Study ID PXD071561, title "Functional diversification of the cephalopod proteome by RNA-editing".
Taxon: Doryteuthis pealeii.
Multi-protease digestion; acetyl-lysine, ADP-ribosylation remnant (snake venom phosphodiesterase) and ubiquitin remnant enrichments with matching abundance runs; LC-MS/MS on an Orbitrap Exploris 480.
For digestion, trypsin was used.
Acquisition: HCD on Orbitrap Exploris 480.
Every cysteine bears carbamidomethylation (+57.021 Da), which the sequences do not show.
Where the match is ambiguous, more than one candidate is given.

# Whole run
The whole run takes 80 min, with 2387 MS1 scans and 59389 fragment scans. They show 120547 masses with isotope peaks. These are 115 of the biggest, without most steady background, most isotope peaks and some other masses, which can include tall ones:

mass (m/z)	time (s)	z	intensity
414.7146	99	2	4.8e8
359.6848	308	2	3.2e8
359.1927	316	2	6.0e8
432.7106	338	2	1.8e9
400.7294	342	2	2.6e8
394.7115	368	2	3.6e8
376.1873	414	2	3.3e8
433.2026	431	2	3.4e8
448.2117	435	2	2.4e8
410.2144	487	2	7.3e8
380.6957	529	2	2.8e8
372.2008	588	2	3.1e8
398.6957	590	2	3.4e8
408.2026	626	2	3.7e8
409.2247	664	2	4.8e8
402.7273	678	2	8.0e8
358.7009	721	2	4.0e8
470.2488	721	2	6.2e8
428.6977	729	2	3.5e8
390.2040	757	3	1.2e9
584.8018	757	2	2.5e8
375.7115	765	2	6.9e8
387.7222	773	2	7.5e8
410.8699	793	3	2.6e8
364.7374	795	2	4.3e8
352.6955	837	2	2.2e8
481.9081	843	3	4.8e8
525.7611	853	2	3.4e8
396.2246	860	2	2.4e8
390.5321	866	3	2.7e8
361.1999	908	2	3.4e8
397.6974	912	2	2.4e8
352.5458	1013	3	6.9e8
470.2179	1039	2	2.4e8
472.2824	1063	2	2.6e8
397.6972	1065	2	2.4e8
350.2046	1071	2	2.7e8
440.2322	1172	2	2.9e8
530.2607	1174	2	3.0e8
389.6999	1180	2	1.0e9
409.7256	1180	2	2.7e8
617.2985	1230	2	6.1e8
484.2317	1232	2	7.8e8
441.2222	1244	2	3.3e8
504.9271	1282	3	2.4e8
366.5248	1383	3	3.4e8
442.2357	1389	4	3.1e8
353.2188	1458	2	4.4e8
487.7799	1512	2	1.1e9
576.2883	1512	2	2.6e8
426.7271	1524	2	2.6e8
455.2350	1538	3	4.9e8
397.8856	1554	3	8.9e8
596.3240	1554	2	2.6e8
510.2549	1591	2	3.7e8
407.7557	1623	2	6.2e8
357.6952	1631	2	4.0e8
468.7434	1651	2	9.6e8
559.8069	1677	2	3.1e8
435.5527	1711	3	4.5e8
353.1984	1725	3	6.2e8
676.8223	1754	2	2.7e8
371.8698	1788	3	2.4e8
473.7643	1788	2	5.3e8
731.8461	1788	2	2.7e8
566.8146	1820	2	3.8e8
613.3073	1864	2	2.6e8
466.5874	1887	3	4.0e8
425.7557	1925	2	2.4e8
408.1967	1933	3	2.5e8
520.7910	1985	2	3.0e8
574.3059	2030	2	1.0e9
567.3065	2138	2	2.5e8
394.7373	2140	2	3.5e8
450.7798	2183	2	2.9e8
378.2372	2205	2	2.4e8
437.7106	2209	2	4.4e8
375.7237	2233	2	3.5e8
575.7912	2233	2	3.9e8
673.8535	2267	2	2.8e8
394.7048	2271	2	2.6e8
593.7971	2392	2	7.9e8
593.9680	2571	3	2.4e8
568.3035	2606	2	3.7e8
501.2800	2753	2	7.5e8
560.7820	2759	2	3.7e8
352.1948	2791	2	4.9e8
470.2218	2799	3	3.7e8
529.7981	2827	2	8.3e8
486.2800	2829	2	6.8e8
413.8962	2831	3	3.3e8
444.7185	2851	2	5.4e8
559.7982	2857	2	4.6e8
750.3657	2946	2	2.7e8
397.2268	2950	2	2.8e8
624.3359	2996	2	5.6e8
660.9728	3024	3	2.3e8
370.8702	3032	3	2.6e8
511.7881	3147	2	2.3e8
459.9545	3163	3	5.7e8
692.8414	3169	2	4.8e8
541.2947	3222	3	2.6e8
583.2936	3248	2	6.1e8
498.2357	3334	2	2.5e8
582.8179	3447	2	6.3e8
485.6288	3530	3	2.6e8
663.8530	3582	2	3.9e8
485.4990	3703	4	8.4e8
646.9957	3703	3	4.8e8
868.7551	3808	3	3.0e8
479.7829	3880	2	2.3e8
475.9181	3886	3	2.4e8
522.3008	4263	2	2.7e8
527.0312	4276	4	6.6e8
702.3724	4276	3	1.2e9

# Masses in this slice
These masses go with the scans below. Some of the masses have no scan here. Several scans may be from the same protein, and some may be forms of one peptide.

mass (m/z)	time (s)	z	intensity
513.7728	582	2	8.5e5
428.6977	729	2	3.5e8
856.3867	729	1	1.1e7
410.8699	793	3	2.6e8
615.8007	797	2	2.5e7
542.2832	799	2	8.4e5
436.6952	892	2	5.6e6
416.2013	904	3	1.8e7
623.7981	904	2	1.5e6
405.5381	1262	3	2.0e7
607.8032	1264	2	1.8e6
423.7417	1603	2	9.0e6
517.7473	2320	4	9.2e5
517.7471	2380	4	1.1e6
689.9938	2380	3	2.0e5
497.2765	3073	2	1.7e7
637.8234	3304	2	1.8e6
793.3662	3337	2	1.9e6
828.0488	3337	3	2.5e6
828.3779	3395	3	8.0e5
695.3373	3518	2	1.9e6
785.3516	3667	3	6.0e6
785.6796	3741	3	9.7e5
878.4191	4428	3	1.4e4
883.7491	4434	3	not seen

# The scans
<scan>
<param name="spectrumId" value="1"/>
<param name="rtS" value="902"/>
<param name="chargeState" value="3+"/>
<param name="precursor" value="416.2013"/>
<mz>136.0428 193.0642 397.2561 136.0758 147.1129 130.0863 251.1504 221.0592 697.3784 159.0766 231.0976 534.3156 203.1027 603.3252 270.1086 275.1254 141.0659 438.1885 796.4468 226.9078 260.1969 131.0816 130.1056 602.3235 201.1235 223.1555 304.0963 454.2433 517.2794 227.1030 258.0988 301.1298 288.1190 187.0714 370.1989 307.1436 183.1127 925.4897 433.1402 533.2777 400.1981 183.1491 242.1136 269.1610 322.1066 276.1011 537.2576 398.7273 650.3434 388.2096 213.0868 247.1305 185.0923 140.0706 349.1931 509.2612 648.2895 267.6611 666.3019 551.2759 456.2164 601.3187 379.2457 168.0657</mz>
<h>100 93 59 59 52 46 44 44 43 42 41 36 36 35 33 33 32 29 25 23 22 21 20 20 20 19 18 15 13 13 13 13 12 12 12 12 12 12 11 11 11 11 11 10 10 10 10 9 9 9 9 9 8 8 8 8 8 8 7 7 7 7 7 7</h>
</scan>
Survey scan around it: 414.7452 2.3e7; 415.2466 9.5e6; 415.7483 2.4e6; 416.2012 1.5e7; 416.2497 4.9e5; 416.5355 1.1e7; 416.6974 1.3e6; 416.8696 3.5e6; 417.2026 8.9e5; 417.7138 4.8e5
Explained peaks: 147.11 -> y1 +K, 260.20 -> y2 +L, 397.26 -> y3 +H, 534.32 -> y4 +H, 267.66 -> y4++, 697.38 -> y5 +Y, 349.19 -> y5++, 796.45 -> y6 +V, 398.73 -> y6++, 925.49 -> y7 +E, 221.06 -> b2 +M(+31.99)G, 322.11 -> b3 +T, 130.09 -> y1-NH3, 379.25 -> y3-H2O, 454.24 -> y7-H2O++, 533.28 -> y9-H2O++, 304.10 -> b3-H2O, 433.14 -> b4-H2O, 136.04 -> a1, 193.06 -> a2, 131.08 -> internal GT-CO, 141.07 -> internal GT-H2O, 159.08 -> internal GT, 203.10 -> internal TE-CO, 213.09 -> internal TE-H2O, 223.16 -> internal HL-CO, 231.10 -> internal TE, 247.13 -> internal HH-CO, 251.15 -> internal HL, 270.11 -> internal GTE-H2O, 275.13 -> internal HH, 288.12 -> internal GTE, 301.13 -> internal YH, 388.21 -> internal HHL, 400.20 -> internal VYH, 438.19 -> internal YHH, 537.26 -> internal VYHH, 551.28 -> internal YHHL, 136.08 -> Imm-Y
Best match: M(+31.99)GTEVYHHLK
How sure: highly likely
Close rivals: n/a
Source protein: Enolase (O02654, Doryteuthis pealeii)

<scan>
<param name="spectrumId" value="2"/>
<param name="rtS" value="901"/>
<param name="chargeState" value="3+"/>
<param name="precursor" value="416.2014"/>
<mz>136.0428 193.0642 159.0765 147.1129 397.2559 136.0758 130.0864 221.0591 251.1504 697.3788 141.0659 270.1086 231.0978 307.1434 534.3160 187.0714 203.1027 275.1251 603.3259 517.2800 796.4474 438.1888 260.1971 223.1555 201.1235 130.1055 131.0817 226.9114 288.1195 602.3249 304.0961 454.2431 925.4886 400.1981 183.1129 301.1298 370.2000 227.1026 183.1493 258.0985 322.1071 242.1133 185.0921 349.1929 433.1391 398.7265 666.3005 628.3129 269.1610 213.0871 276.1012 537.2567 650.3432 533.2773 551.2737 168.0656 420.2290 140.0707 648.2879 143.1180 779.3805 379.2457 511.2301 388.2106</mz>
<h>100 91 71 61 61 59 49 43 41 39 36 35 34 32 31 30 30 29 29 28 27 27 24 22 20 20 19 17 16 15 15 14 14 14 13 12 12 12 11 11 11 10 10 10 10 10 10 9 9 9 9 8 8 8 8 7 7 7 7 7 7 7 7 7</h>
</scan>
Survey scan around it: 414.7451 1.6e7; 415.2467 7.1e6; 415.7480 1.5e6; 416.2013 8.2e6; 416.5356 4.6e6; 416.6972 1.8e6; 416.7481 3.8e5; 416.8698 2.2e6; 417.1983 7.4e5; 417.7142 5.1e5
Same precursor as scan 1 and at about the same time. Shared peaks include scan 1's y2, y3, y4, y5, y5++, y6, y6++ and y7.
Explained peaks: 147.11 -> y1 +K, 260.20 -> y2 +L, 397.26 -> y3 +H, 534.32 -> y4 +H, 697.38 -> y5 +Y, 349.19 -> y5++, 796.45 -> y6 +V, 398.73 -> y6++, 925.49 -> y7 +E, 221.06 -> b2 +M(+31.99)G, 322.11 -> b3 +T, 130.09 -> y1-NH3, 379.25 -> y3-H2O, 454.24 -> y7-H2O++, 533.28 -> y9-H2O++, 304.10 -> b3-H2O, 433.14 -> b4-H2O, 136.04 -> a1, 193.06 -> a2, 131.08 -> internal GT-CO, 141.07 -> internal GT-H2O, 159.08 -> internal GT, 203.10 -> internal TE-CO, 213.09 -> internal TE-H2O, 223.16 -> internal HL-CO, 231.10 -> internal TE, 251.15 -> internal HL, 270.11 -> internal GTE-H2O, 275.13 -> internal HH, 288.12 -> internal GTE, 301.13 -> internal YH, 388.21 -> internal HHL, 400.20 -> internal VYH, 438.19 -> internal YHH, 537.26 -> internal VYHH, 551.27 -> internal YHHL, 136.08 -> Imm-Y
Best match: M(+31.99)GTEVYHHLK
How sure: highly likely
Close rivals: n/a
Source protein: Enolase (O02654, Doryteuthis pealeii)

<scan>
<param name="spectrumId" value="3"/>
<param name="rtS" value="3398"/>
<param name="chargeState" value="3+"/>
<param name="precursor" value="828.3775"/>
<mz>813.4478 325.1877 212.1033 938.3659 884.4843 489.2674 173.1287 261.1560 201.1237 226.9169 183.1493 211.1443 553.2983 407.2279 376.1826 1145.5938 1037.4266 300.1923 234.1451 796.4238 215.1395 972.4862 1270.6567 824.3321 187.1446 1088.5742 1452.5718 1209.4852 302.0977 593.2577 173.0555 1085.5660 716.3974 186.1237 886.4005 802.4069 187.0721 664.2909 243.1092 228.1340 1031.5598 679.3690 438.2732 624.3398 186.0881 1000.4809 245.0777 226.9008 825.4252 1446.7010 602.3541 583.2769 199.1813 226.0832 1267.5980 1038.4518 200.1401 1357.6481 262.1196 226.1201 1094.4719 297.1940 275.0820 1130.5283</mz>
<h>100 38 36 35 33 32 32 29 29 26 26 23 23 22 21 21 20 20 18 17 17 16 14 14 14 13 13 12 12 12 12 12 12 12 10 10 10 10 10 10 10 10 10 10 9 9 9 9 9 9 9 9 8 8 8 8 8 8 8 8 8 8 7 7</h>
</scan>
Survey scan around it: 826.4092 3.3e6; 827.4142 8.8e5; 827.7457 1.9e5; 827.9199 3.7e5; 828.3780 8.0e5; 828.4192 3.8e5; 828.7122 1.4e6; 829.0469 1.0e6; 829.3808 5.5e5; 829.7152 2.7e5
Explained peaks: 261.16 -> y2 +NK, 376.18 -> y3 +D, 489.27 -> y4 +L, 602.35 -> y5 +I, 716.40 -> y6 +N, 813.45 -> y7 +P, 407.23 -> y7++, 884.48 -> y8 +A, 1031.56 -> y9 +F, 1088.57 -> y10 +G, 1145.59 -> y11 +G, 1446.70 -> y14 +GDE, 593.26 -> b5, 664.29 -> b6 +A, 824.33 -> b7 +C, 938.37 -> b8 +N, 1037.43 -> b9 +V, 1094.47 -> b10 +G, 1209.49 -> b11 +D, 1452.57 -> b14 +EGG, 796.42 -> y7-NH3, 173.06 -> internal GD, 187.07 -> internal GQ(+0.98), 200.14 -> internal NI-CO, 212.10 -> internal PN, 228.13 -> internal NI, 245.08 -> internal Q(+0.98)D, 262.12 -> internal GGF, 275.08 -> internal CN, 302.10 -> internal GQ(+0.98)D, 325.19 -> internal PNI, 438.27 -> internal PNIL, 553.30 -> internal PNILD
Best match: KYGQ(+0.98)DACNVGDEGGFAPNILDNK
How sure: highly likely
Close rivals: n/a
Source protein: Enolase (O02654, Doryteuthis pealeii)

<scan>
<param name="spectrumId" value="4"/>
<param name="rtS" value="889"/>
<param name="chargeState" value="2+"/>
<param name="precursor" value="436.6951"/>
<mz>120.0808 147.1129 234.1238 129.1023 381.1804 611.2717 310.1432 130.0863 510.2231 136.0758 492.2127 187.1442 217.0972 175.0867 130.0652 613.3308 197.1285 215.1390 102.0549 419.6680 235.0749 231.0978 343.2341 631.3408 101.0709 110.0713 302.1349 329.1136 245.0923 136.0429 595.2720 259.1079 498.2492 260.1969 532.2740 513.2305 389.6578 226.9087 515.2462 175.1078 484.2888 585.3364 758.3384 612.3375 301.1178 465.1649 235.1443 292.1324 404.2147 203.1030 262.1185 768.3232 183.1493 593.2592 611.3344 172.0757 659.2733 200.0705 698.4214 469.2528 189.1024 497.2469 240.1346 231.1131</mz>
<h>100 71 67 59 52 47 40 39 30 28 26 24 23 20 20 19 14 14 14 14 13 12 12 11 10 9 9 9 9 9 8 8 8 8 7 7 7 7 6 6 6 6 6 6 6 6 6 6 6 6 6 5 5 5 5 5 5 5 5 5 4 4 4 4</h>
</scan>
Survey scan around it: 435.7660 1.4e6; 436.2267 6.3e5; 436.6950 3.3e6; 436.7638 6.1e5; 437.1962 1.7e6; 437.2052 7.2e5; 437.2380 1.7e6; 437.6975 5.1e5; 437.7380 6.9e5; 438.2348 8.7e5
Explained peaks: 147.11 -> y1 +K, 310.14 -> y2 +M(+31.99), 381.18 -> y3 +A, 510.22 -> y4 +E, 611.27 -> y5 +T, 758.34 -> y6 +F, 262.12 -> b2 +NF, 492.21 -> b4 +TE, 129.10 -> y1-H2O, 130.09 -> y1-NH3, 292.13 -> y2-H2O, 593.26 -> y5-H2O, 245.09 -> b2-NH3, 234.12 -> a2, 203.10 -> internal TE-CO, 231.10 -> internal TE, 235.07 -> internal AM(+31.99), 302.13 -> internal TEA, 465.16 -> internal TEAM(+31.99), 102.05 -> Imm-E, 120.08 -> Imm-F
Best match: NFTEAM(+31.99)K
How sure: highly likely
Close rivals: n/a
Source protein: Enolase (O02654, Doryteuthis pealeii)

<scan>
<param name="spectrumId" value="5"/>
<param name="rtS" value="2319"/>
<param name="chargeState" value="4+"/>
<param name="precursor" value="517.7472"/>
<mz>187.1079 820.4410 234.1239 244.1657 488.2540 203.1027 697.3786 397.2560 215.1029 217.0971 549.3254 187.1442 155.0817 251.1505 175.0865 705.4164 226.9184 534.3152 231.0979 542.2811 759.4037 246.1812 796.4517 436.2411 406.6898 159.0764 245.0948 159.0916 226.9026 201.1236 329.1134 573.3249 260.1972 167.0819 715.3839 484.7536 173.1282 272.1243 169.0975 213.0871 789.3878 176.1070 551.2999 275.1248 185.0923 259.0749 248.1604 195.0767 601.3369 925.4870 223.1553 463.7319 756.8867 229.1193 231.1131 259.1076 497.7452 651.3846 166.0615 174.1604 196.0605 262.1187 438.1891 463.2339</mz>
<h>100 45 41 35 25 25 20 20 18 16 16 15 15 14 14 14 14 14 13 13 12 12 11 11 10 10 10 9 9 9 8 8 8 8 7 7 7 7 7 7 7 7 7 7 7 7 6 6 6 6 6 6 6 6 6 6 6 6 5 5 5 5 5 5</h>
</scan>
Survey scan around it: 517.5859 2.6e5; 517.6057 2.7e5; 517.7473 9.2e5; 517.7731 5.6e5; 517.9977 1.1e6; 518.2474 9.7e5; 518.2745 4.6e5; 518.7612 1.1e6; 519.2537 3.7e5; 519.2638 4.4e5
Against scan 2, the neutral mass is about 821.38 Da heavier. Recurring here: scan 2's y2, y3, y4, y5, y6 and y7.
Explained peaks: 260.20 -> y2 +LK, 397.26 -> y3 +H, 534.32 -> y4 +H, 697.38 -> y5 +Y, 796.45 -> y6 +V, 925.49 -> y7 +E, 542.28 -> y9++ +GT, 262.12 -> b2 +NF, 245.09 -> b2-NH3, 234.12 -> a2
Best match: NFTEAM(+15.99)KM(+15.99)GTEVYHHLK
How sure: almost certain
Close rivals: n/a
Source protein: Enolase (O02654, Doryteuthis pealeii)

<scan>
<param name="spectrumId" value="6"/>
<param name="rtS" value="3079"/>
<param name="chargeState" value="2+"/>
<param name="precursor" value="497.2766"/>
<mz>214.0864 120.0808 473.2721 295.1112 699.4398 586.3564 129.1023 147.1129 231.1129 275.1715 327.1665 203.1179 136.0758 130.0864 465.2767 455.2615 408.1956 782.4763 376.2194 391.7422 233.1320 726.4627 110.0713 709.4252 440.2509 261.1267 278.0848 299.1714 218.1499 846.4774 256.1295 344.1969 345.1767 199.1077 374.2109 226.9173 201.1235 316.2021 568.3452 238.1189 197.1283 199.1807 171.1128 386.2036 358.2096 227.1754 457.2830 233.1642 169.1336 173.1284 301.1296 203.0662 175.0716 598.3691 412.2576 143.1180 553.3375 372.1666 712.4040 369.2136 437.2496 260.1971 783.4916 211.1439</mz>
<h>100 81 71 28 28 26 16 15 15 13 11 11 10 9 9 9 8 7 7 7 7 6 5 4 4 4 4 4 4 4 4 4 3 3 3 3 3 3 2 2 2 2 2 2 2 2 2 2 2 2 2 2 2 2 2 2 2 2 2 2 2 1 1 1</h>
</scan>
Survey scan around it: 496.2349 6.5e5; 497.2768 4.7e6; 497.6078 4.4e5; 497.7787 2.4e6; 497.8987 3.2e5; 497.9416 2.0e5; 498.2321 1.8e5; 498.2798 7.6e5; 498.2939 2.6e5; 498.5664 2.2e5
Explained peaks: 147.11 -> y1 +K, 218.15 -> y2 +A, 275.17 -> y3 +G, 376.22 -> y4 +T, 473.27 -> y5 +P, 586.36 -> y6 +L, 699.44 -> y7 +I, 846.48 -> y8 +M(+15.99), 295.11 -> b2 +FM(+15.99), 408.20 -> b3 +I, 129.10 -> y1-H2O, 130.09 -> y1-NH3, 201.12 -> y2-NH3, 358.21 -> y4-H2O, 455.26 -> y5-H2O, 568.35 -> y6-H2O, 782.48 -> y8-CH4SO, 231.11 -> b2-CH4SO, 344.20 -> b3-CH4SO, 457.28 -> b4-CH4SO, 712.40 -> b7-CH4SO, 465.28 -> precursor-CH4SO++, 171.11 -> internal PT-CO, 199.11 -> internal PT, 199.18 -> internal IL-CO, 211.14 -> internal LP, 227.18 -> internal IL, 233.13 -> internal M(+15.99)I-CO, 238.12 -> internal PTG-H2O, 256.13 -> internal PTG, 261.13 -> internal M(+15.99)I, 327.17 -> internal PTGA, 369.21 -> internal LPTG, 374.21 -> internal M(+15.99)IL, 120.08 -> Imm-F
Best match: FM(+15.99)ILPTGAK
How sure: almost certain
Close rivals: n/a
Source protein: Enolase (O02654, Doryteuthis pealeii)

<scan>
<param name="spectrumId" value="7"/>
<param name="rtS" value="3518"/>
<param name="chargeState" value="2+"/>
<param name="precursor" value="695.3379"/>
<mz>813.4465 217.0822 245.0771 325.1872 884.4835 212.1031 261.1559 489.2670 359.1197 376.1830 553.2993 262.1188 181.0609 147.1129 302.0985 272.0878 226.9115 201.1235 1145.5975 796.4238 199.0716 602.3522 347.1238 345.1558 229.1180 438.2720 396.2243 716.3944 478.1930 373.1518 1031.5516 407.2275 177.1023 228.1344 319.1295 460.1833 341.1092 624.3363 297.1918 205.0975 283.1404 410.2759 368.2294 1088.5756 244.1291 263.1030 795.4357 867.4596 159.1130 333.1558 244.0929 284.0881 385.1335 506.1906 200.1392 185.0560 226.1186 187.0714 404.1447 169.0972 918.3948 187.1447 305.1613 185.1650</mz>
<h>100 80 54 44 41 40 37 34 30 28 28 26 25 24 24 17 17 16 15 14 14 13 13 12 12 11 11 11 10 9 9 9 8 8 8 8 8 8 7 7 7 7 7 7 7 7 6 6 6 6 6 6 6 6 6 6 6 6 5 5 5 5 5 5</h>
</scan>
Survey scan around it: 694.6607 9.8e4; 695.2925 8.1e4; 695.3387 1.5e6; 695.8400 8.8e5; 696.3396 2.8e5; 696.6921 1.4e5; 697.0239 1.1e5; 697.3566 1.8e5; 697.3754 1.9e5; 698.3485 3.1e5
Against scan 3, the neutral mass is about 1093.45 Da lighter. Recurring here: scan 3's y5, y6, y7, y7++, y8, y9, y10 and y11. Moved by the same mass: that scan's b14 to 359.12 (b4 here).
Explained peaks: 147.11 -> y1 +K, 261.16 -> y2 +N, 376.18 -> y3 +D, 489.27 -> y4 +L, 602.35 -> y5 +I, 716.39 -> y6 +N, 813.45 -> y7 +P, 407.23 -> y7++, 884.48 -> y8 +A, 1031.55 -> y9 +F, 1088.58 -> y10 +G, 1145.60 -> y11 +G, 245.08 -> b2 +DE, 302.10 -> b3 +G, 359.12 -> b4 +G, 506.19 -> b5 +F, 244.13 -> y2-NH3, 795.44 -> y7-H2O, 796.42 -> y7-NH3, 867.46 -> y8-NH3, 284.09 -> b3-H2O, 341.11 -> b4-H2O, 217.08 -> a2, 478.19 -> a5, 169.10 -> internal AP, 177.10 -> internal GF-CO, 187.07 -> internal EG, 200.14 -> internal NI-CO, 201.12 -> internal LD-CO, 205.10 -> internal GF, 212.10 -> internal PN, 228.13 -> internal NI, 229.12 -> internal LD, 244.09 -> internal EGG, 262.12 -> internal GGF, 283.14 -> internal APN, 325.19 -> internal PNI, 333.16 -> internal GGFA, 396.22 -> internal APNI, 438.27 -> internal PNIL, 553.30 -> internal PNILD
Best match: DEGGFAPNILDNK
How sure: almost certain
Close rivals: n/a
Source protein: Enolase (O02654, Doryteuthis pealeii)

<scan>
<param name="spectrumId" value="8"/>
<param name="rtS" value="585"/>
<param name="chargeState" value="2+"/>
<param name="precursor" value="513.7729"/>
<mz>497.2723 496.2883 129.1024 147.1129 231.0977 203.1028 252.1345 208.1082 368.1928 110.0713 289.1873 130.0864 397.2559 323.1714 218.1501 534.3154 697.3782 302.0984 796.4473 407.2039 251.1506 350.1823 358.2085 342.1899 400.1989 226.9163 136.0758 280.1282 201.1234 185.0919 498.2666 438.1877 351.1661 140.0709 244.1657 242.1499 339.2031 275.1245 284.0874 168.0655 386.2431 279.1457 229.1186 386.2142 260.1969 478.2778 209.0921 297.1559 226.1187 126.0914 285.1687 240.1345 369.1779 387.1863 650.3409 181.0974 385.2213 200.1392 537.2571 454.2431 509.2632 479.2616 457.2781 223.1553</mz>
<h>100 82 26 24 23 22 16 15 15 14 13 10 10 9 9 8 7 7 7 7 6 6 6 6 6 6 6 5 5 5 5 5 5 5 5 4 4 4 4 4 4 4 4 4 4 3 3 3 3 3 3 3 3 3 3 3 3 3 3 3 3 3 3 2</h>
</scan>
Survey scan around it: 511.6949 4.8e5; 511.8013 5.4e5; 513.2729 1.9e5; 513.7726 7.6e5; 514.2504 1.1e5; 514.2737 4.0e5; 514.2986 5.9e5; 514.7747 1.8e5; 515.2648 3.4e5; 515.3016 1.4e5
Relative to scan 1, this peptide measures about 220.05 Da lighter. Recurring here: scan 1's y1, y2, y3, y4, y5 and y6.
Explained peaks: 147.11 -> y1 +K, 260.20 -> y2 +L, 397.26 -> y3 +H, 534.32 -> y4 +H, 697.38 -> y5 +Y, 796.45 -> y6 +V, 231.10 -> b2 +TE, 129.10 -> y1-H2O, 130.09 -> y1-NH3, 454.24 -> y7-H2O++, 203.10 -> a2, 400.20 -> internal VYH, 438.19 -> internal YHH, 537.26 -> internal VYHH, 110.07 -> Imm-H, 136.08 -> Imm-Y
Best match: TEVYHHLK
How sure: almost certain
Close rivals: n/a
Source protein: Enolase (O02654, Doryteuthis pealeii)

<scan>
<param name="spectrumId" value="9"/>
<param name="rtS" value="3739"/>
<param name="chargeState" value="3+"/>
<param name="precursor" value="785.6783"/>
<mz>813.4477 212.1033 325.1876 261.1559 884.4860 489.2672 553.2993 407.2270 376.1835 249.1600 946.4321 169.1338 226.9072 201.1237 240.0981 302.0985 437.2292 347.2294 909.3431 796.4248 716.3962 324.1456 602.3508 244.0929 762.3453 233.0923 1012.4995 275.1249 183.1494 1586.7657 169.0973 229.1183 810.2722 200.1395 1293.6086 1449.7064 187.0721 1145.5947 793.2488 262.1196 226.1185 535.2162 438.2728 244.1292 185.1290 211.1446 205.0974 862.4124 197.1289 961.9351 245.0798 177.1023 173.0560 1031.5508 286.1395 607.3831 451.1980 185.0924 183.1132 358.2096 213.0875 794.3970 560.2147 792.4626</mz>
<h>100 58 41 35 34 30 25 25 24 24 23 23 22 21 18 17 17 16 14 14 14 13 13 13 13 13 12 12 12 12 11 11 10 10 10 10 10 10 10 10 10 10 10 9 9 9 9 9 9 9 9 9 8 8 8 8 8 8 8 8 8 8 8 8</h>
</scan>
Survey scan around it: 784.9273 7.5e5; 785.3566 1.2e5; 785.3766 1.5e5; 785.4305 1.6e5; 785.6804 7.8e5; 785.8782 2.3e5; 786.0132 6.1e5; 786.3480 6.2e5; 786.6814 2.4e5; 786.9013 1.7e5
Compared with scan 3, this peptide measures about 128.10 Da lighter. Recurring here: scan 3's y4, y5, y6, y7, y7++, y8, y9 and y11. Shifted by that mass: that scan's b8 to 810.27 (b7 here), b9 to 909.34 (b8 here).
Explained peaks: 261.16 -> y2 +NK, 376.18 -> y3 +D, 489.27 -> y4 +L, 602.35 -> y5 +I, 716.40 -> y6 +N, 813.45 -> y7 +P, 407.23 -> y7++, 884.49 -> y8 +A, 1031.55 -> y9 +F, 1145.59 -> y11 +GG, 946.43 -> y18++, 535.22 -> b5, 810.27 -> b7 +CN(+0.98), 909.34 -> b8 +V, 244.13 -> y2-NH3, 796.42 -> y7-NH3, 793.25 -> b7-NH3, 244.09 -> internal EGG, 262.12 -> internal GGF, 302.10 -> internal GDE, 325.19 -> internal PNI, 438.27 -> internal PNIL, 553.30 -> internal PNILD
Best match: YGQDACN(+0.98)VGDEGGFAPNILDNK
How sure: highly likely
Close rivals: YGQ(+0.98)DACNVGDEGGFAPNILDNK (less likely)
The site of the modification is ambiguous.
Source protein: Enolase (O02654, Doryteuthis pealeii)

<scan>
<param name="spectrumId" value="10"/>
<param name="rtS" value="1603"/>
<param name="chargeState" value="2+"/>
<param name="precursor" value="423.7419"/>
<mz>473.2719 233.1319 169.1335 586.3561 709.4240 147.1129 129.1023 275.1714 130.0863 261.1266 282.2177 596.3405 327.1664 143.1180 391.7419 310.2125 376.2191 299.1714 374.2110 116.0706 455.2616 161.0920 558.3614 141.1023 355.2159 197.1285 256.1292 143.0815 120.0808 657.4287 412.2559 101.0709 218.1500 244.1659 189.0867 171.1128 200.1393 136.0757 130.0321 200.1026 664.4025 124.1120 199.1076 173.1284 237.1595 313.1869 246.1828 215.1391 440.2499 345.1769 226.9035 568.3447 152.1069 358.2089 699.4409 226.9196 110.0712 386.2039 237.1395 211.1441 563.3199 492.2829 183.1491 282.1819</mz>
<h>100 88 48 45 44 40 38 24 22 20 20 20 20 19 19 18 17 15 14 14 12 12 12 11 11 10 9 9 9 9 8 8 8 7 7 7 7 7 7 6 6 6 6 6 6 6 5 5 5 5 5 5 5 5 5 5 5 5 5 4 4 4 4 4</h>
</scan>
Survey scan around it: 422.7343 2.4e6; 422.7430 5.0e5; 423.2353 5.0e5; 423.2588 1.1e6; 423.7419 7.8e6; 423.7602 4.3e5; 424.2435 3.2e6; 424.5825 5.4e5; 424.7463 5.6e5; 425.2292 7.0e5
Relative to scan 6, this peptide measures about 147.07 Da lighter. Recurring here: scan 6's y1, y2, y3, y4, y5, y6 and y7. Shifted by that mass: that scan's b3 to 261.13 (b2 here).
Explained peaks: 147.11 -> y1 +K, 218.15 -> y2 +A, 275.17 -> y3 +G, 376.22 -> y4 +T, 473.27 -> y5 +P, 237.14 -> y5++, 586.36 -> y6 +L, 699.44 -> y7 +I, 261.13 -> b2 +M(+15.99)I, 374.21 -> b3 +L, 129.10 -> y1-H2O, 130.09 -> y1-NH3, 200.14 -> y2-H2O, 358.21 -> y4-H2O, 455.26 -> y5-H2O, 568.34 -> y6-H2O, 197.13 -> b2-CH4SO, 310.21 -> b3-CH4SO, 233.13 -> a2, 391.74 -> precursor-CH4SO++, 171.11 -> internal PT-CO, 183.15 -> internal LP-CO, 199.11 -> internal PT, 211.14 -> internal LP, 256.13 -> internal PTG, 327.17 -> internal PTGA
Best match: M(+15.99)ILPTGAK
How sure: almost certain
Close rivals: n/a
Source protein: Enolase (O02654, Doryteuthis pealeii)

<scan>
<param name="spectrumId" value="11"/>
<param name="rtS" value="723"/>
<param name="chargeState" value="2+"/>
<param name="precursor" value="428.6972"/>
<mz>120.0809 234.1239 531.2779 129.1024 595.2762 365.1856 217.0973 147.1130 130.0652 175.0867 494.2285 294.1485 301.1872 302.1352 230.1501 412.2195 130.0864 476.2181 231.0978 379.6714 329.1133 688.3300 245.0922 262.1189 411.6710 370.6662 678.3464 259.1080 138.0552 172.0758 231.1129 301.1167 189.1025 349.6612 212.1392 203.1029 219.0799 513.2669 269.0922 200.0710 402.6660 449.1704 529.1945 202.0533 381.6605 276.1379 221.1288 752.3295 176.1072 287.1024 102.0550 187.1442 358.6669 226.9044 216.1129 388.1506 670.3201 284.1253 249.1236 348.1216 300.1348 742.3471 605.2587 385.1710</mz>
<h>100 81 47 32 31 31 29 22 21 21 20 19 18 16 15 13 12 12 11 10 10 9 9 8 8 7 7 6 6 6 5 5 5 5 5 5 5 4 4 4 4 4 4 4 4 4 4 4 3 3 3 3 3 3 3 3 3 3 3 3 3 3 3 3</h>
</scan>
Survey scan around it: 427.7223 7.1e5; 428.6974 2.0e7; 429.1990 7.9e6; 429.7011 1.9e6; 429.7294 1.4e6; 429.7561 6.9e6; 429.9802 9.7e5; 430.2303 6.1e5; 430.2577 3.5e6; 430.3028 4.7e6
Against scan 4, the neutral mass is about 16.00 Da lighter. The peaks in common include scan 4's b2 and y1. Shifted by that mass: scan 4's y2 to 294.15, y3 to 365.19, y4 to 494.23, y5 to 595.28, y6 to 742.35.
Explained peaks: 147.11 -> y1 +K, 294.15 -> y2 +M(+15.99), 365.19 -> y3 +A, 494.23 -> y4 +E, 595.28 -> y5 +T, 742.35 -> y6 +F, 262.12 -> b2 +NF, 129.10 -> y1-H2O, 130.09 -> y1-NH3, 230.15 -> y2-CH4SO, 276.14 -> y2-H2O, 301.19 -> y3-CH4SO, 476.22 -> y4-H2O, 531.28 -> y5-CH4SO, 678.35 -> y6-CH4SO, 245.09 -> b2-NH3, 234.12 -> a2, 203.10 -> internal TE-CO, 219.08 -> internal AM(+15.99), 221.13 -> internal FT-CO, 231.10 -> internal TE, 231.11 -> internal FT-H2O, 249.12 -> internal FT, 284.13 -> internal TEA-H2O, 302.14 -> internal TEA, 348.12 -> internal EAM(+15.99), 449.17 -> internal TEAM(+15.99), 102.06 -> Imm-E, 120.08 -> Imm-F
Best match: NFTEAM(+15.99)K
How sure: almost certain
Close rivals: n/a
Source protein: Enolase (O02654, Doryteuthis pealeii)

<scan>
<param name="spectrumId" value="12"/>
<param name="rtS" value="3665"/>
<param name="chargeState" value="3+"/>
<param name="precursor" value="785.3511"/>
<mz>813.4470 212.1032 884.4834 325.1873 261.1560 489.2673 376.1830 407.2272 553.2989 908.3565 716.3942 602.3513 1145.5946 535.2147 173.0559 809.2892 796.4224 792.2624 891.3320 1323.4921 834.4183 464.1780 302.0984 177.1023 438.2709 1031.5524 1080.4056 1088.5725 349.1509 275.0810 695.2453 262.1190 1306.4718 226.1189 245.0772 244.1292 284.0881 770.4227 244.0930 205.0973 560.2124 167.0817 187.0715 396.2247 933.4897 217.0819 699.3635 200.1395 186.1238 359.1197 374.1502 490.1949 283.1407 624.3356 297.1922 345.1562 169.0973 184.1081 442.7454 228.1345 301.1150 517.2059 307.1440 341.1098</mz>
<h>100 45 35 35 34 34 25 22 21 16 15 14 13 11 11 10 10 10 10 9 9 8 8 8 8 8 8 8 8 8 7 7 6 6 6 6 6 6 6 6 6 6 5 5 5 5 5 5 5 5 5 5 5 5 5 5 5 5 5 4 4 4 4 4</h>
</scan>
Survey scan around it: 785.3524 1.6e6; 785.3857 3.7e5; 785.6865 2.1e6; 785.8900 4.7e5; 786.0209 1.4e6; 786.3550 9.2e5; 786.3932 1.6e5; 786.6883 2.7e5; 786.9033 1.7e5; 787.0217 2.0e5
Relative to scan 9, the neutral mass is about 0.98 Da lighter. The peaks in common include that scan's y4, y5, y6, y7, y7++, y8, y9 and y11. Moved by the same mass: scan 9's b7 to 809.29, b8 to 908.36.
Explained peaks: 261.16 -> y2 +NK, 376.18 -> y3 +D, 489.27 -> y4 +L, 602.35 -> y5 +I, 716.39 -> y6 +N, 813.45 -> y7 +P, 407.23 -> y7++, 884.48 -> y8 +A, 442.75 -> y8++, 1031.55 -> y9 +F, 1088.57 -> y10 +G, 1145.59 -> y11 +G, 349.15 -> b3 +YGQ, 464.18 -> b4 +D, 535.21 -> b5 +A, 695.25 -> b6 +C, 809.29 -> b7 +N, 908.36 -> b8 +V, 1080.41 -> b10 +GD, 1323.49 -> b13 +EGG, 244.13 -> y2-NH3, 699.36 -> y6-NH3, 796.42 -> y7-NH3, 517.21 -> b5-H2O, 792.26 -> b7-NH3, 891.33 -> b8-NH3, 1306.47 -> b13-NH3, 169.10 -> internal AP, 173.06 -> internal GD, 177.10 -> internal GF-CO, 184.11 -> internal PN-CO, 187.07 -> internal DA, 200.14 -> internal NI-CO, 205.10 -> internal GF, 212.10 -> internal PN, 217.08 -> internal DE-CO, 228.13 -> internal NI, 244.09 -> internal QD, 245.08 -> internal DE, 262.12 -> internal GGF, 275.08 -> internal CN, 283.14 -> internal APN, 284.09 -> internal GDE-H2O, 301.12 -> internal GQD, 302.10 -> internal GDE, 325.19 -> internal PNI, 359.12 -> internal GDEG, 374.15 -> internal CNV, 396.22 -> internal APNI, 438.27 -> internal PNIL, 553.30 -> internal PNILD
Best match: YGQDACNVGDEGGFAPNILDNK
How sure: almost certain
Close rivals: n/a
Source protein: Enolase (O02654, Doryteuthis pealeii)

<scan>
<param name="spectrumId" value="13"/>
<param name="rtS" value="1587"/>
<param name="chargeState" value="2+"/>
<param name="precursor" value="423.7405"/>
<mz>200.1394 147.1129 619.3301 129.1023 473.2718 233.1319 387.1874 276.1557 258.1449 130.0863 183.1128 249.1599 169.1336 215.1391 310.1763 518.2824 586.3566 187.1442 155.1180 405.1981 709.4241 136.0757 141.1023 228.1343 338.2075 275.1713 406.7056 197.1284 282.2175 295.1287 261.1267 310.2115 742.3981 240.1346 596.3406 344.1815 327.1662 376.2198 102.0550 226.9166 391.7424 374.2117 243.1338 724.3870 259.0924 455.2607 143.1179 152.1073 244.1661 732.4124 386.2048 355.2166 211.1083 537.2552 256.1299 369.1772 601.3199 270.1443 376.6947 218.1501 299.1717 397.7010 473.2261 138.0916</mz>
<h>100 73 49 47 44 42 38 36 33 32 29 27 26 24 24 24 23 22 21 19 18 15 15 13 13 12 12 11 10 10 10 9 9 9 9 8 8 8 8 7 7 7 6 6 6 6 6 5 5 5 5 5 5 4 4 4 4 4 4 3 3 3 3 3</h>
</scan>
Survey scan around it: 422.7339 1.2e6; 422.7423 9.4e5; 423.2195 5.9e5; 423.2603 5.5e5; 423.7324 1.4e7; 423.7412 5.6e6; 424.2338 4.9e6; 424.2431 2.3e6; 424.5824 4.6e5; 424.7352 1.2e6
The same precursor as scan 10 and at about the same time. The peaks in common include scan 10's b2, b3, y1, y2, y3, y4, y5 and y6.
Explained peaks: 147.11 -> y1 +K, 218.15 -> y2 +A, 275.17 -> y3 +G, 376.22 -> y4 +T, 473.27 -> y5 +P, 586.36 -> y6 +L, 261.13 -> b2 +M(+15.99)I, 374.21 -> b3 +L, 129.10 -> y1-H2O, 130.09 -> y1-NH3, 200.14 -> y2-H2O, 258.14 -> y3-NH3, 455.26 -> y5-H2O, 228.13 -> y5-H2O++, 197.13 -> b2-CH4SO, 310.21 -> b3-CH4SO, 233.13 -> a2, 391.74 -> precursor-CH4SO++, 256.13 -> internal PTG, 327.17 -> internal PTGA
Best match: M(+15.99)ILPTGAK
How sure: almost certain
Close rivals: n/a
Source protein: Enolase (O02654, Doryteuthis pealeii)

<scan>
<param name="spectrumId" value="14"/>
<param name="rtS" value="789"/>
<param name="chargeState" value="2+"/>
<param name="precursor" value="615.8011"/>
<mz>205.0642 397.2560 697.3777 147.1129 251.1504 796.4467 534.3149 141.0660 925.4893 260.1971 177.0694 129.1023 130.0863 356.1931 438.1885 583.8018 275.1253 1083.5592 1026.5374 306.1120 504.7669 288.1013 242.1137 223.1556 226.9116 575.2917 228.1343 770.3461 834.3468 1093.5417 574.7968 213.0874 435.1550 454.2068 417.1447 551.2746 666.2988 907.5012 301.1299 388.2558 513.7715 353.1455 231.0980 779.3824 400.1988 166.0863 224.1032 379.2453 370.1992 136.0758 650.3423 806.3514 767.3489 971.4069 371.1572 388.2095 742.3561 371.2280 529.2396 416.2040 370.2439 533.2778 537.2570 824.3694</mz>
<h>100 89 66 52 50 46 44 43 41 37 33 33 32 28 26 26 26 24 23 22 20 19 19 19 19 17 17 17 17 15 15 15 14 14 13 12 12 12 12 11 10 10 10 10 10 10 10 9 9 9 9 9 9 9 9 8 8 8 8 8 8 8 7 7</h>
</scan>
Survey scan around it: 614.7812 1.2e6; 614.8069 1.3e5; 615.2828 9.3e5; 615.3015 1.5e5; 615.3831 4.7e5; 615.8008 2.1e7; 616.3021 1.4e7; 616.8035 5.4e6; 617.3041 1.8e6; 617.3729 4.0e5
Compared with scan 5, the neutral mass is about 837.37 Da lighter. The peaks in common include scan 5's y2, y3, y4, y5, y6 and y7.
Explained peaks: 147.11 -> y1 +K, 260.20 -> y2 +L, 397.26 -> y3 +H, 534.31 -> y4 +H, 697.38 -> y5 +Y, 796.45 -> y6 +V, 925.49 -> y7 +E, 1026.54 -> y8 +T, 513.77 -> y8++, 1083.56 -> y9 +G, 205.06 -> b2 +M(+15.99)G, 306.11 -> b3 +T, 435.16 -> b4 +E, 834.35 -> b7 +VYH, 971.41 -> b8 +H, 129.10 -> y1-H2O, 130.09 -> y1-NH3, 379.25 -> y3-H2O, 504.77 -> y8-H2O++, 533.28 -> y9-H2O++, 141.07 -> b2-CH4SO, 242.11 -> b3-CH4SO, 288.10 -> b3-H2O, 371.16 -> b4-CH4SO, 417.14 -> b4-H2O, 770.35 -> b7-CH4SO, 177.07 -> a2, 806.35 -> a7, 583.80 -> precursor-CH4SO++, 213.09 -> internal TE-H2O, 223.16 -> internal HL-CO, 231.10 -> internal TE, 251.15 -> internal HL, 275.13 -> internal HH, 301.13 -> internal YH, 388.21 -> internal HHL, 400.20 -> internal VYH, 438.19 -> internal YHH, 529.24 -> internal EVYH, 537.26 -> internal VYHH, 551.27 -> internal YHHL, 136.08 -> Imm-Y
Best match: M(+15.99)GTEVYHHLK
How sure: almost certain
Close rivals: n/a
Source protein: Enolase (O02654, Doryteuthis pealeii)

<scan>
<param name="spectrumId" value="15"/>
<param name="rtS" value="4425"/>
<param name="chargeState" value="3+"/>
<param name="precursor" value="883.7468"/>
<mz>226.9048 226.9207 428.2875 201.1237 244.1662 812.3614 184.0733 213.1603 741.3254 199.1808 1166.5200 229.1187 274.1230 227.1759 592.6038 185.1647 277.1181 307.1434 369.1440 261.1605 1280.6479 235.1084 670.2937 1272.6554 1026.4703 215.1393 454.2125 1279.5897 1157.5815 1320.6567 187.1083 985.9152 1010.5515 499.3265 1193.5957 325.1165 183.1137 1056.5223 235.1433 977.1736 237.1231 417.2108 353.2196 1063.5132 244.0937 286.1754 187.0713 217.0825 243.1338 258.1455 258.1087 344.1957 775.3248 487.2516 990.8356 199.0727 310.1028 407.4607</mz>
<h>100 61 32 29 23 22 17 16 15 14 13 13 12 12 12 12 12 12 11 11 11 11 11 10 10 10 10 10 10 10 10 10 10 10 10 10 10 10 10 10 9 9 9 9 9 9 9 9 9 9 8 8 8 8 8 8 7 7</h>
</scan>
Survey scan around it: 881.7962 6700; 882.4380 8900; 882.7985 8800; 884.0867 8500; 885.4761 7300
Explained peaks: 307.14 -> y2 +CK, 454.21 -> y3 +F, 670.29 -> y5 +SE, 741.33 -> y6 +A, 812.36 -> y7 +A, 1026.47 -> y9 +DV, 286.18 -> b3 +TAI, 1063.51 -> b11, 1166.52 -> y11-CH4SO
Best match: TAIANAGYTAEIEIGM(+15.99)DVAASEFCK as its M+1 isotope
How sure: highly likely
Close rivals: n/a
Source protein: Enolase (O02654, Doryteuthis pealeii)

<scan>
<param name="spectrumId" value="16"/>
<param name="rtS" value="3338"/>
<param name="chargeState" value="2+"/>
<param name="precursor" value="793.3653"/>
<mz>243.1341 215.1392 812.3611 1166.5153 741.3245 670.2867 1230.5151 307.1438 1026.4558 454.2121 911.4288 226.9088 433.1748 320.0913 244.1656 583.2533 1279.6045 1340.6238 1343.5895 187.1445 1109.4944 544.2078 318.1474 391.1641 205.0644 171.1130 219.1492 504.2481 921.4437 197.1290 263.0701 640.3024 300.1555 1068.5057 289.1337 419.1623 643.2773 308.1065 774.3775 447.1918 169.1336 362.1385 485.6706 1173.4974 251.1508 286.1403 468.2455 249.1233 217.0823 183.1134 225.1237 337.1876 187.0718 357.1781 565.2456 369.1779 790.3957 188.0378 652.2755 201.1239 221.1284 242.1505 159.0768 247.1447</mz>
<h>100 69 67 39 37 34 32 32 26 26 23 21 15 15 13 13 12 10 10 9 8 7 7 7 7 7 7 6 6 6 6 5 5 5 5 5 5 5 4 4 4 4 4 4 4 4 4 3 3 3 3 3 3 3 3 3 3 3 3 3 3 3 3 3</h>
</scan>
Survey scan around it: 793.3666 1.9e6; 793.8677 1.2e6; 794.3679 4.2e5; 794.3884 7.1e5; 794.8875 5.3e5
Explained peaks: 307.14 -> y2 +CK, 454.21 -> y3 +F, 583.25 -> y4 +E, 670.29 -> y5 +S, 741.32 -> y6 +A, 812.36 -> y7 +A, 911.43 -> y8 +V, 1026.46 -> y9 +D, 1173.50 -> y10 +M(+15.99), 1230.52 -> y11 +G, 1343.59 -> y12 +I, 243.13 -> b2 +IE, 774.38 -> b7, 289.13 -> y2-H2O, 565.25 -> y4-H2O, 652.28 -> y5-H2O, 1109.49 -> y10-CH4SO, 1166.52 -> y11-CH4SO, 1279.60 -> y12-CH4SO, 225.12 -> b2-H2O, 215.14 -> a2, 159.08 -> internal AS, 171.11 -> internal IG, 205.06 -> internal GM(+15.99), 217.08 -> internal SE, 242.15 -> internal VAA, 263.07 -> internal M(+15.99)D, 286.14 -> internal DVA, 300.16 -> internal EIG, 308.11 -> internal FC, 318.15 -> internal IGM(+15.99), 320.09 -> internal GM(+15.99)D, 357.18 -> internal DVAA, 362.14 -> internal M(+15.99)DV, 419.16 -> internal GM(+15.99)DV, 433.17 -> internal IGM(+15.99)D, 447.19 -> internal EIGM(+15.99)
Best match: IEIGM(+15.99)DVAASEFCK
How sure: almost certain
Close rivals: n/a
Source protein: Enolase (O02654, Doryteuthis pealeii)

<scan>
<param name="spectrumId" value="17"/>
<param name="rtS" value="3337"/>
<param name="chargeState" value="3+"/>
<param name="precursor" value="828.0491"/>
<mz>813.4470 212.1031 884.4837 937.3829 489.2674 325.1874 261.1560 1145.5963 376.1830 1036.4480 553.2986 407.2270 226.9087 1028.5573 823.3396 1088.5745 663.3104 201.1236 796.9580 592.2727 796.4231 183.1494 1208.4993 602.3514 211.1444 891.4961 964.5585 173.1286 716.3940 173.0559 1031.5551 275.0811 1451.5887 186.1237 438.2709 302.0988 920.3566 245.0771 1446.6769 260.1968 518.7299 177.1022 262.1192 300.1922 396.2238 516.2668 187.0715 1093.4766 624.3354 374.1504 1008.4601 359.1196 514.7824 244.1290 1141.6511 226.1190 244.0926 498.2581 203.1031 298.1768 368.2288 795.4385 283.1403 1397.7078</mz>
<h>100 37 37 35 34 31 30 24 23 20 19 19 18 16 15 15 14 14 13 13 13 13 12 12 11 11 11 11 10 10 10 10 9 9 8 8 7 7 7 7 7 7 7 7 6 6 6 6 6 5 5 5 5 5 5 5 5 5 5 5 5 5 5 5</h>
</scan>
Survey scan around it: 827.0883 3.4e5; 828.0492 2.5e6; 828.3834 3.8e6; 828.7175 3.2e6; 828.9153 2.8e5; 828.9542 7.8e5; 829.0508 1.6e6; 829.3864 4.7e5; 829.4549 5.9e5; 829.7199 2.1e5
Relative to scan 3, this peptide measures about 0.99 Da lighter. The peaks in common include scan 3's y6, y7, y7++, y8, y9, y10, y11 and y14. Moved by the same mass: that scan's b5 to 592.27, b6 to 663.31, b7 to 823.34, b8 to 937.38, b9 to 1036.45.
Explained peaks: 261.16 -> y2 +NK, 376.18 -> y3 +D, 489.27 -> y4 +L, 602.35 -> y5 +I, 716.39 -> y6 +N, 813.45 -> y7 +P, 407.23 -> y7++, 884.48 -> y8 +A, 1031.56 -> y9 +F, 1088.57 -> y10 +G, 1145.60 -> y11 +G, 1446.68 -> y14 +GDE, 592.27 -> b5, 663.31 -> b6 +A, 823.34 -> b7 +C, 937.38 -> b8 +N, 1036.45 -> b9 +V, 518.73 -> b9++, 1093.48 -> b10 +G, 1208.50 -> b11 +D, 1451.59 -> b14 +EGG, 244.13 -> y2-NH3, 795.44 -> y7-H2O, 796.42 -> y7-NH3, 920.36 -> b8-NH3, 1008.46 -> a9, 173.06 -> internal GD, 187.07 -> internal DA, 212.10 -> internal PN, 244.09 -> internal QD, 245.08 -> internal DE, 262.12 -> internal GGF, 275.08 -> internal CN, 283.14 -> internal APN, 302.10 -> internal GDE, 325.19 -> internal PNI, 359.12 -> internal GDEG, 374.15 -> internal CNV, 396.22 -> internal APNI, 438.27 -> internal PNIL, 553.30 -> internal PNILD
Best match: KYGQDACNVGDEGGFAPNILDNK
How sure: almost certain
Close rivals: n/a
Source protein: Enolase (O02654, Doryteuthis pealeii)
Likely also present: TTIEAIHGLM(+15.99)SQVIK, 2+, precursor 828.95. Ions: 203.10 -> b2, 260.20 -> y2, 516.27 -> b5, 891.50 -> y8, 1028.56 -> y9, 1397.71 -> b13

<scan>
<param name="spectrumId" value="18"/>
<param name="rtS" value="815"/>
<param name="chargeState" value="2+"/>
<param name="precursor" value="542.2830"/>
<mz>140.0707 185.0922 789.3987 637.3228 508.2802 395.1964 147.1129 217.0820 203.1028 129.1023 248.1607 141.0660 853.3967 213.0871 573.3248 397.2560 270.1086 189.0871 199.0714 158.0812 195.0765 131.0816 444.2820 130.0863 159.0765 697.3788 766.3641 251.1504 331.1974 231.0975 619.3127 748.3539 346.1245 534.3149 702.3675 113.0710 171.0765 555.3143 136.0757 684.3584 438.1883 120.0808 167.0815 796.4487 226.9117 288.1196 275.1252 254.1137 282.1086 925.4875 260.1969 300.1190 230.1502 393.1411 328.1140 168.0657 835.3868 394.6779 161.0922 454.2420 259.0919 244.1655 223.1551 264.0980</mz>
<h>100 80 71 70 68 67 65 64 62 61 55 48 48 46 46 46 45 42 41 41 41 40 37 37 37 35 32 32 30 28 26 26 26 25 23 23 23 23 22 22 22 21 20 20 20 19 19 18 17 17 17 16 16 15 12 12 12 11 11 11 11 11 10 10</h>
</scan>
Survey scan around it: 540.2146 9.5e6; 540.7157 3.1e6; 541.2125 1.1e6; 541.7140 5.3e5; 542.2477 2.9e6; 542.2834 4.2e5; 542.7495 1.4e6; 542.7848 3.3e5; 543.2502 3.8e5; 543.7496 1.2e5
Against scan 8, this peptide measures about 57.02 Da heavier. Shared peaks include that scan's y1, y2, y3, y4, y5 and y6. Moved by the same mass: that scan's b2 to 288.12 (b3 here).
Explained peaks: 147.11 -> y1 +K, 260.20 -> y2 +L, 397.26 -> y3 +H, 534.31 -> y4 +H, 697.38 -> y5 +Y, 796.45 -> y6 +V, 925.49 -> y7 +E, 159.08 -> b2 +GT, 288.12 -> b3 +E, 129.10 -> y1-H2O, 130.09 -> y1-NH3, 454.24 -> y7-H2O++, 141.07 -> b2-H2O, 270.11 -> b3-H2O, 131.08 -> a2, 438.19 -> internal YHH, 136.08 -> Imm-Y
Best match: GTEVYHHLK
How sure: almost certain
Close rivals: n/a
Source protein: Enolase (O02654, Doryteuthis pealeii)

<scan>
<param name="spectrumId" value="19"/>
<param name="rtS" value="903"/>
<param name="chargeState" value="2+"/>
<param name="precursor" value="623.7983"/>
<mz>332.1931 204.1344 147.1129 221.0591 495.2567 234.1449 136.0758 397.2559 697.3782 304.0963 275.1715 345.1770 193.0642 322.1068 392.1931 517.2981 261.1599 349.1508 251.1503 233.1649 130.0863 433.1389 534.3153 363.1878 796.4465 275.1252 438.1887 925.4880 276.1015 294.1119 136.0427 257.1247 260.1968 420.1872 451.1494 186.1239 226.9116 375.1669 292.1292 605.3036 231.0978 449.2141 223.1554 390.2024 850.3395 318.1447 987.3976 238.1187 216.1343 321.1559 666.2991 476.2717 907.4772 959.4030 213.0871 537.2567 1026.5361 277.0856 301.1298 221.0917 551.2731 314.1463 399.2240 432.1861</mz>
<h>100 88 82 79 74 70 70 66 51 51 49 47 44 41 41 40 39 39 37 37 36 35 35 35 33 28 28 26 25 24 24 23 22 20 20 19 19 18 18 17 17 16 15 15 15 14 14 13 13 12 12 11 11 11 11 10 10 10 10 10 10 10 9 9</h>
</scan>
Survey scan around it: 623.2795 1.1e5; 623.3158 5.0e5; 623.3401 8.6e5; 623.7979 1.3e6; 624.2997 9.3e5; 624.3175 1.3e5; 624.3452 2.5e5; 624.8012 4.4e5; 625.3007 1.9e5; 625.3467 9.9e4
Same neutral mass as scan 1, in a different charge state and at about the same time. Shared peaks include scan 1's b3, y1, y2, y3, y4, y5, y6 and y7.
Explained peaks: 147.11 -> y1 +K, 260.20 -> y2 +L, 397.26 -> y3 +H, 534.32 -> y4 +H, 697.38 -> y5 +Y, 796.45 -> y6 +V, 925.49 -> y7 +E, 1026.54 -> y8 +T, 221.06 -> b2 +M(+31.99)G, 322.11 -> b3 +T, 451.15 -> b4 +E, 850.34 -> b7 +VYH, 987.40 -> b8 +H, 130.09 -> y1-NH3, 907.48 -> y7-H2O, 304.10 -> b3-H2O, 433.14 -> b4-H2O, 136.04 -> a1, 193.06 -> a2, 294.11 -> a3, 959.40 -> a8, 213.09 -> internal TE-H2O, 223.16 -> internal HL-CO, 231.10 -> internal TE, 251.15 -> internal HL, 275.13 -> internal HH, 301.13 -> internal YH, 438.19 -> internal YHH, 537.26 -> internal VYHH, 551.27 -> internal YHHL, 136.08 -> Imm-Y
Best match: M(+31.99)GTEVYHHLK
How sure: highly likely
Close rivals: n/a
Source protein: Enolase (O02654, Doryteuthis pealeii)

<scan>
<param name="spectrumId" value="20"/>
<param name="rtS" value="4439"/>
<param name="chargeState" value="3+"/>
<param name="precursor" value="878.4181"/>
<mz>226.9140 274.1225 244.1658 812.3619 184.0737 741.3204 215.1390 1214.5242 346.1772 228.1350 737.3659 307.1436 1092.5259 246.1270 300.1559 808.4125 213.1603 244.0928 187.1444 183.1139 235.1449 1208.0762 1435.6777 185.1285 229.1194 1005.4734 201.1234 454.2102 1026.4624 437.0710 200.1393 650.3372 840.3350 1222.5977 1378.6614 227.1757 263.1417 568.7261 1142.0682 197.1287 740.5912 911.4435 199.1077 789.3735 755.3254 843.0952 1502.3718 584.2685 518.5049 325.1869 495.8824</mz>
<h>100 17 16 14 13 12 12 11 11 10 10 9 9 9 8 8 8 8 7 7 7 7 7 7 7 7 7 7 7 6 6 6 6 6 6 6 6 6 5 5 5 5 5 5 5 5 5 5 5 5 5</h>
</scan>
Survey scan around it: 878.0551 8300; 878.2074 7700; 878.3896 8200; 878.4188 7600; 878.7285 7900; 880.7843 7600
Explained peaks: 307.14 -> y2 +CK, 454.21 -> y3 +F, 741.32 -> y6 +ASE, 812.36 -> y7 +A, 911.44 -> y8 +V, 1026.46 -> y9 +D, 1214.52 -> y11 +GM
Best match: TAIANAGYTAEIEIGMDVAASEFCK as its M+1 isotope
How sure: highly likely
Close rivals: n/a
Source protein: Enolase (O02654, Doryteuthis pealeii)

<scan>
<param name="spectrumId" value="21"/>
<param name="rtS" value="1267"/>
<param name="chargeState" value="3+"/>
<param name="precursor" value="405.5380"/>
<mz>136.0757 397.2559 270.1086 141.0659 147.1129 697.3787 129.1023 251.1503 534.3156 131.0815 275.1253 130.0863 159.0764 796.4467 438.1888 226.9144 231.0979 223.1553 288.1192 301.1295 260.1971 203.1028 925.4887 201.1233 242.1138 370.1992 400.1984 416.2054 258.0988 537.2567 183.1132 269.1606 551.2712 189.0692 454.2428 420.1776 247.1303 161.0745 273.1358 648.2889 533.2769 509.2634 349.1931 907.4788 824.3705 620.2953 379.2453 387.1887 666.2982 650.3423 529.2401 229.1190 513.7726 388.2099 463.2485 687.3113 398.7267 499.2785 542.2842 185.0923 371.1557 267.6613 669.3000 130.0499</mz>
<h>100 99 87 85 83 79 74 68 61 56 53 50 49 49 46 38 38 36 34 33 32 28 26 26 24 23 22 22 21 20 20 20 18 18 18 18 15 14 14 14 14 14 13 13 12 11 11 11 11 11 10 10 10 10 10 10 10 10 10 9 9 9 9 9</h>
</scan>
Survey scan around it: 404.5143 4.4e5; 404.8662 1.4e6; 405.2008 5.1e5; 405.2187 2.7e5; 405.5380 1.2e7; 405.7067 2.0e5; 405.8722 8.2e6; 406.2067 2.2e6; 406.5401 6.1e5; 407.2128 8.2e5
Compared with scan 14, the neutral mass is about 16.00 Da lighter. Recurring here: that scan's y1, y2, y3, y4, y5, y6, y7 and y8++. Shifted by that mass: that scan's b2 to 189.07.
Explained peaks: 147.11 -> y1 +K, 260.20 -> y2 +L, 397.26 -> y3 +H, 534.32 -> y4 +H, 267.66 -> y4++, 697.38 -> y5 +Y, 349.19 -> y5++, 796.45 -> y6 +V, 398.73 -> y6++, 925.49 -> y7 +E, 463.25 -> y7++, 513.77 -> y8++ +T, 542.28 -> y9++ +G, 189.07 -> b2 +MG, 129.10 -> y1-H2O, 130.09 -> y1-NH3, 379.25 -> y3-H2O, 907.48 -> y7-H2O, 454.24 -> y7-H2O++, 533.28 -> y9-H2O++, 161.07 -> a2, 270.11 -> internal GTE-H2O, 288.12 -> internal GTE, 387.19 -> internal GTEV, 388.21 -> internal HHL, 400.20 -> internal VYH, 438.19 -> internal YHH, 529.24 -> internal EVYH, 537.26 -> internal VYHH, 551.27 -> internal YHHL, 136.08 -> Imm-Y
Best match: MGTEVYHHLK
How sure: almost certain
Close rivals: n/a
Source protein: Enolase (O02654, Doryteuthis pealeii)

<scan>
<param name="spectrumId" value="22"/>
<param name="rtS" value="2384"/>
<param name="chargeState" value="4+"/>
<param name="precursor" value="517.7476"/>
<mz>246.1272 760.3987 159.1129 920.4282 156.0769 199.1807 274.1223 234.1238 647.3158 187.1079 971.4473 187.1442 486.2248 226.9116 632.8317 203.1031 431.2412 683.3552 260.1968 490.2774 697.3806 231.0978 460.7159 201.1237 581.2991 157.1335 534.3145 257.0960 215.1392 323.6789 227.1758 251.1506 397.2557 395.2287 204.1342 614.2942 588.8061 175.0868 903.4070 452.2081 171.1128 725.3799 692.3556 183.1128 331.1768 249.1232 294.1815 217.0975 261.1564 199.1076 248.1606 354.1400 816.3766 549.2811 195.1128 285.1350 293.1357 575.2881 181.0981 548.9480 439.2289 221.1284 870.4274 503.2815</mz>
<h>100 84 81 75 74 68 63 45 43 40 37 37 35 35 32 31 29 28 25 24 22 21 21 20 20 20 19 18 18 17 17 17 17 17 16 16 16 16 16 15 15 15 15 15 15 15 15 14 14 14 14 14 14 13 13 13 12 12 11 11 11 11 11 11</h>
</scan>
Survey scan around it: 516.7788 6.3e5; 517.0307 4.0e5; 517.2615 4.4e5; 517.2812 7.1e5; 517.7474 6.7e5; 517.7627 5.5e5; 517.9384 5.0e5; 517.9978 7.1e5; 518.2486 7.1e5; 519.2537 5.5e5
Same precursor as scan 5. Recurring here: that scan's y2, y3, y4 and y5.
Explained peaks: 260.20 -> y2 +LK, 397.26 -> y3 +H, 534.31 -> y4 +H, 697.38 -> y5 +Y, 234.12 -> a2
Best match: NFTEAM(+15.99)KM(+15.99)GTEVYHHLK
How sure: highly likely
Close rivals: n/a
Source protein: Enolase (O02654, Doryteuthis pealeii)

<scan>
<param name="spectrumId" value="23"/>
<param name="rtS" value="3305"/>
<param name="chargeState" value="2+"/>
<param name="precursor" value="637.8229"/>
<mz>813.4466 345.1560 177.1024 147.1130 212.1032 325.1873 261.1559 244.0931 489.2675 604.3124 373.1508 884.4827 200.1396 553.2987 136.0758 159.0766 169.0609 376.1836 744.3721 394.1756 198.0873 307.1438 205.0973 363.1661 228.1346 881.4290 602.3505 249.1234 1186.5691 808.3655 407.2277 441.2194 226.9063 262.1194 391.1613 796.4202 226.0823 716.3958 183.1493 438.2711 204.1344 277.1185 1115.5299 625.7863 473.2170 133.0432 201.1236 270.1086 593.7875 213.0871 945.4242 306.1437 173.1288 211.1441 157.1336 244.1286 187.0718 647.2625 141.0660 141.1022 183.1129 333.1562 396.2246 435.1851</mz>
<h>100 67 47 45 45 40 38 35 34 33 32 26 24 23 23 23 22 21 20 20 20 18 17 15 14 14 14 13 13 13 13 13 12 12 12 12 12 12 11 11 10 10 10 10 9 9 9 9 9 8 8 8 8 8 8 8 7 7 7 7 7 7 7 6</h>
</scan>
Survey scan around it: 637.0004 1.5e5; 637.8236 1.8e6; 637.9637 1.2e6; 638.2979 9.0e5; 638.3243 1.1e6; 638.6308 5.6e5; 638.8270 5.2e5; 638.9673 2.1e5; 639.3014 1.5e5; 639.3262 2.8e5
Against scan 7, the neutral mass is about 115.03 Da lighter. The peaks in common include that scan's y2, y3, y4, y5, y6, y7, y7++ and y8. Moved by the same mass: that scan's b3 to 187.07 (b2 here), b4 to 244.09 (b3 here), b5 to 391.16 (b4 here).
Explained peaks: 147.11 -> y1 +K, 261.16 -> y2 +N, 376.18 -> y3 +D, 489.27 -> y4 +L, 602.35 -> y5 +I, 716.40 -> y6 +N, 813.45 -> y7 +P, 407.23 -> y7++, 884.48 -> y8 +A, 187.07 -> b2 +EG, 244.09 -> b3 +G, 391.16 -> b4 +F, 244.13 -> y2-NH3, 796.42 -> y7-NH3, 169.06 -> b2-H2O, 226.08 -> b3-H2O, 373.15 -> b4-H2O, 159.08 -> a2, 363.17 -> a4, 262.12 -> internal GGF, 325.19 -> internal PNI, 333.16 -> internal GGFA, 396.22 -> internal APNI, 438.27 -> internal PNIL, 553.30 -> internal PNILD
Best match: EGGFAPNILDNK
How sure: almost certain
Close rivals: n/a
Source protein: Enolase (O02654, Doryteuthis pealeii)

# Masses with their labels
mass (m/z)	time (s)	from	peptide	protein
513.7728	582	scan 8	TEVYHHLK	Enolase (O02654)
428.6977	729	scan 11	NFTEAM(+15.99)K	Enolase (O02654)
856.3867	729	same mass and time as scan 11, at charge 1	NFTEAM(+15.99)K	Enolase (O02654)
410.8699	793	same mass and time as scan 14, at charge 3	M(+15.99)GTEVYHHLK	Enolase (O02654)
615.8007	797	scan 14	M(+15.99)GTEVYHHLK	Enolase (O02654)
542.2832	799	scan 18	GTEVYHHLK	Enolase (O02654)
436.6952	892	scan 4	NFTEAM(+31.99)K	Enolase (O02654)
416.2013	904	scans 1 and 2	M(+31.99)GTEVYHHLK	Enolase (O02654)
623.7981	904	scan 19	M(+31.99)GTEVYHHLK	Enolase (O02654)
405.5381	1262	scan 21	MGTEVYHHLK	Enolase (O02654)
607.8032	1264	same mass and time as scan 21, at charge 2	MGTEVYHHLK	Enolase (O02654)
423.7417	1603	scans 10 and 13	M(+15.99)ILPTGAK	Enolase (O02654)
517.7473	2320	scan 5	NFTEAM(+15.99)KM(+15.99)GTEVYHHLK	Enolase (O02654)
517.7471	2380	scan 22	NFTEAM(+15.99)KM(+15.99)GTEVYHHLK	Enolase (O02654)
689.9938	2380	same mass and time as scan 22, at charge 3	NFTEAM(+15.99)KM(+15.99)GTEVYHHLK	Enolase (O02654)
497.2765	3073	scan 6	FM(+15.99)ILPTGAK	Enolase (O02654)
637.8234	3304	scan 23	EGGFAPNILDNK	Enolase (O02654)
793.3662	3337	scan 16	IEIGM(+15.99)DVAASEFCK	Enolase (O02654)
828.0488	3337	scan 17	KYGQDACNVGDEGGFAPNILDNK	Enolase (O02654)
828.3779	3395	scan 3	KYGQ(+0.98)DACNVGDEGGFAPNILDNK	Enolase (O02654)
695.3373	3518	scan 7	DEGGFAPNILDNK	Enolase (O02654)
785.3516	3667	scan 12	YGQDACNVGDEGGFAPNILDNK	Enolase (O02654)
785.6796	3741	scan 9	YGQDACN(+0.98)VGDEGGFAPNILDNK (site uncertain)	Enolase (O02654)
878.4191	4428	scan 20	TAIANAGYTAEIEIGMDVAASEFCK as its M+1 isotope	Enolase (O02654)
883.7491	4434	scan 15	TAIANAGYTAEIEIGM(+15.99)DVAASEFCK as its M+1 isotope	Enolase (O02654)

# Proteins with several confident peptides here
- Scans 1, 2, 3, 4, 5, 6, 7, 8, 9, 10, 11, 12, 13, 14, 15, 16, 17, 18, 19, 20, 21, 22 and 23: 13 peptides of Enolase (O02654, Doryteuthis pealeii). These scans cover residues 168-193, 199-221 and 229-253 of its 434 residues.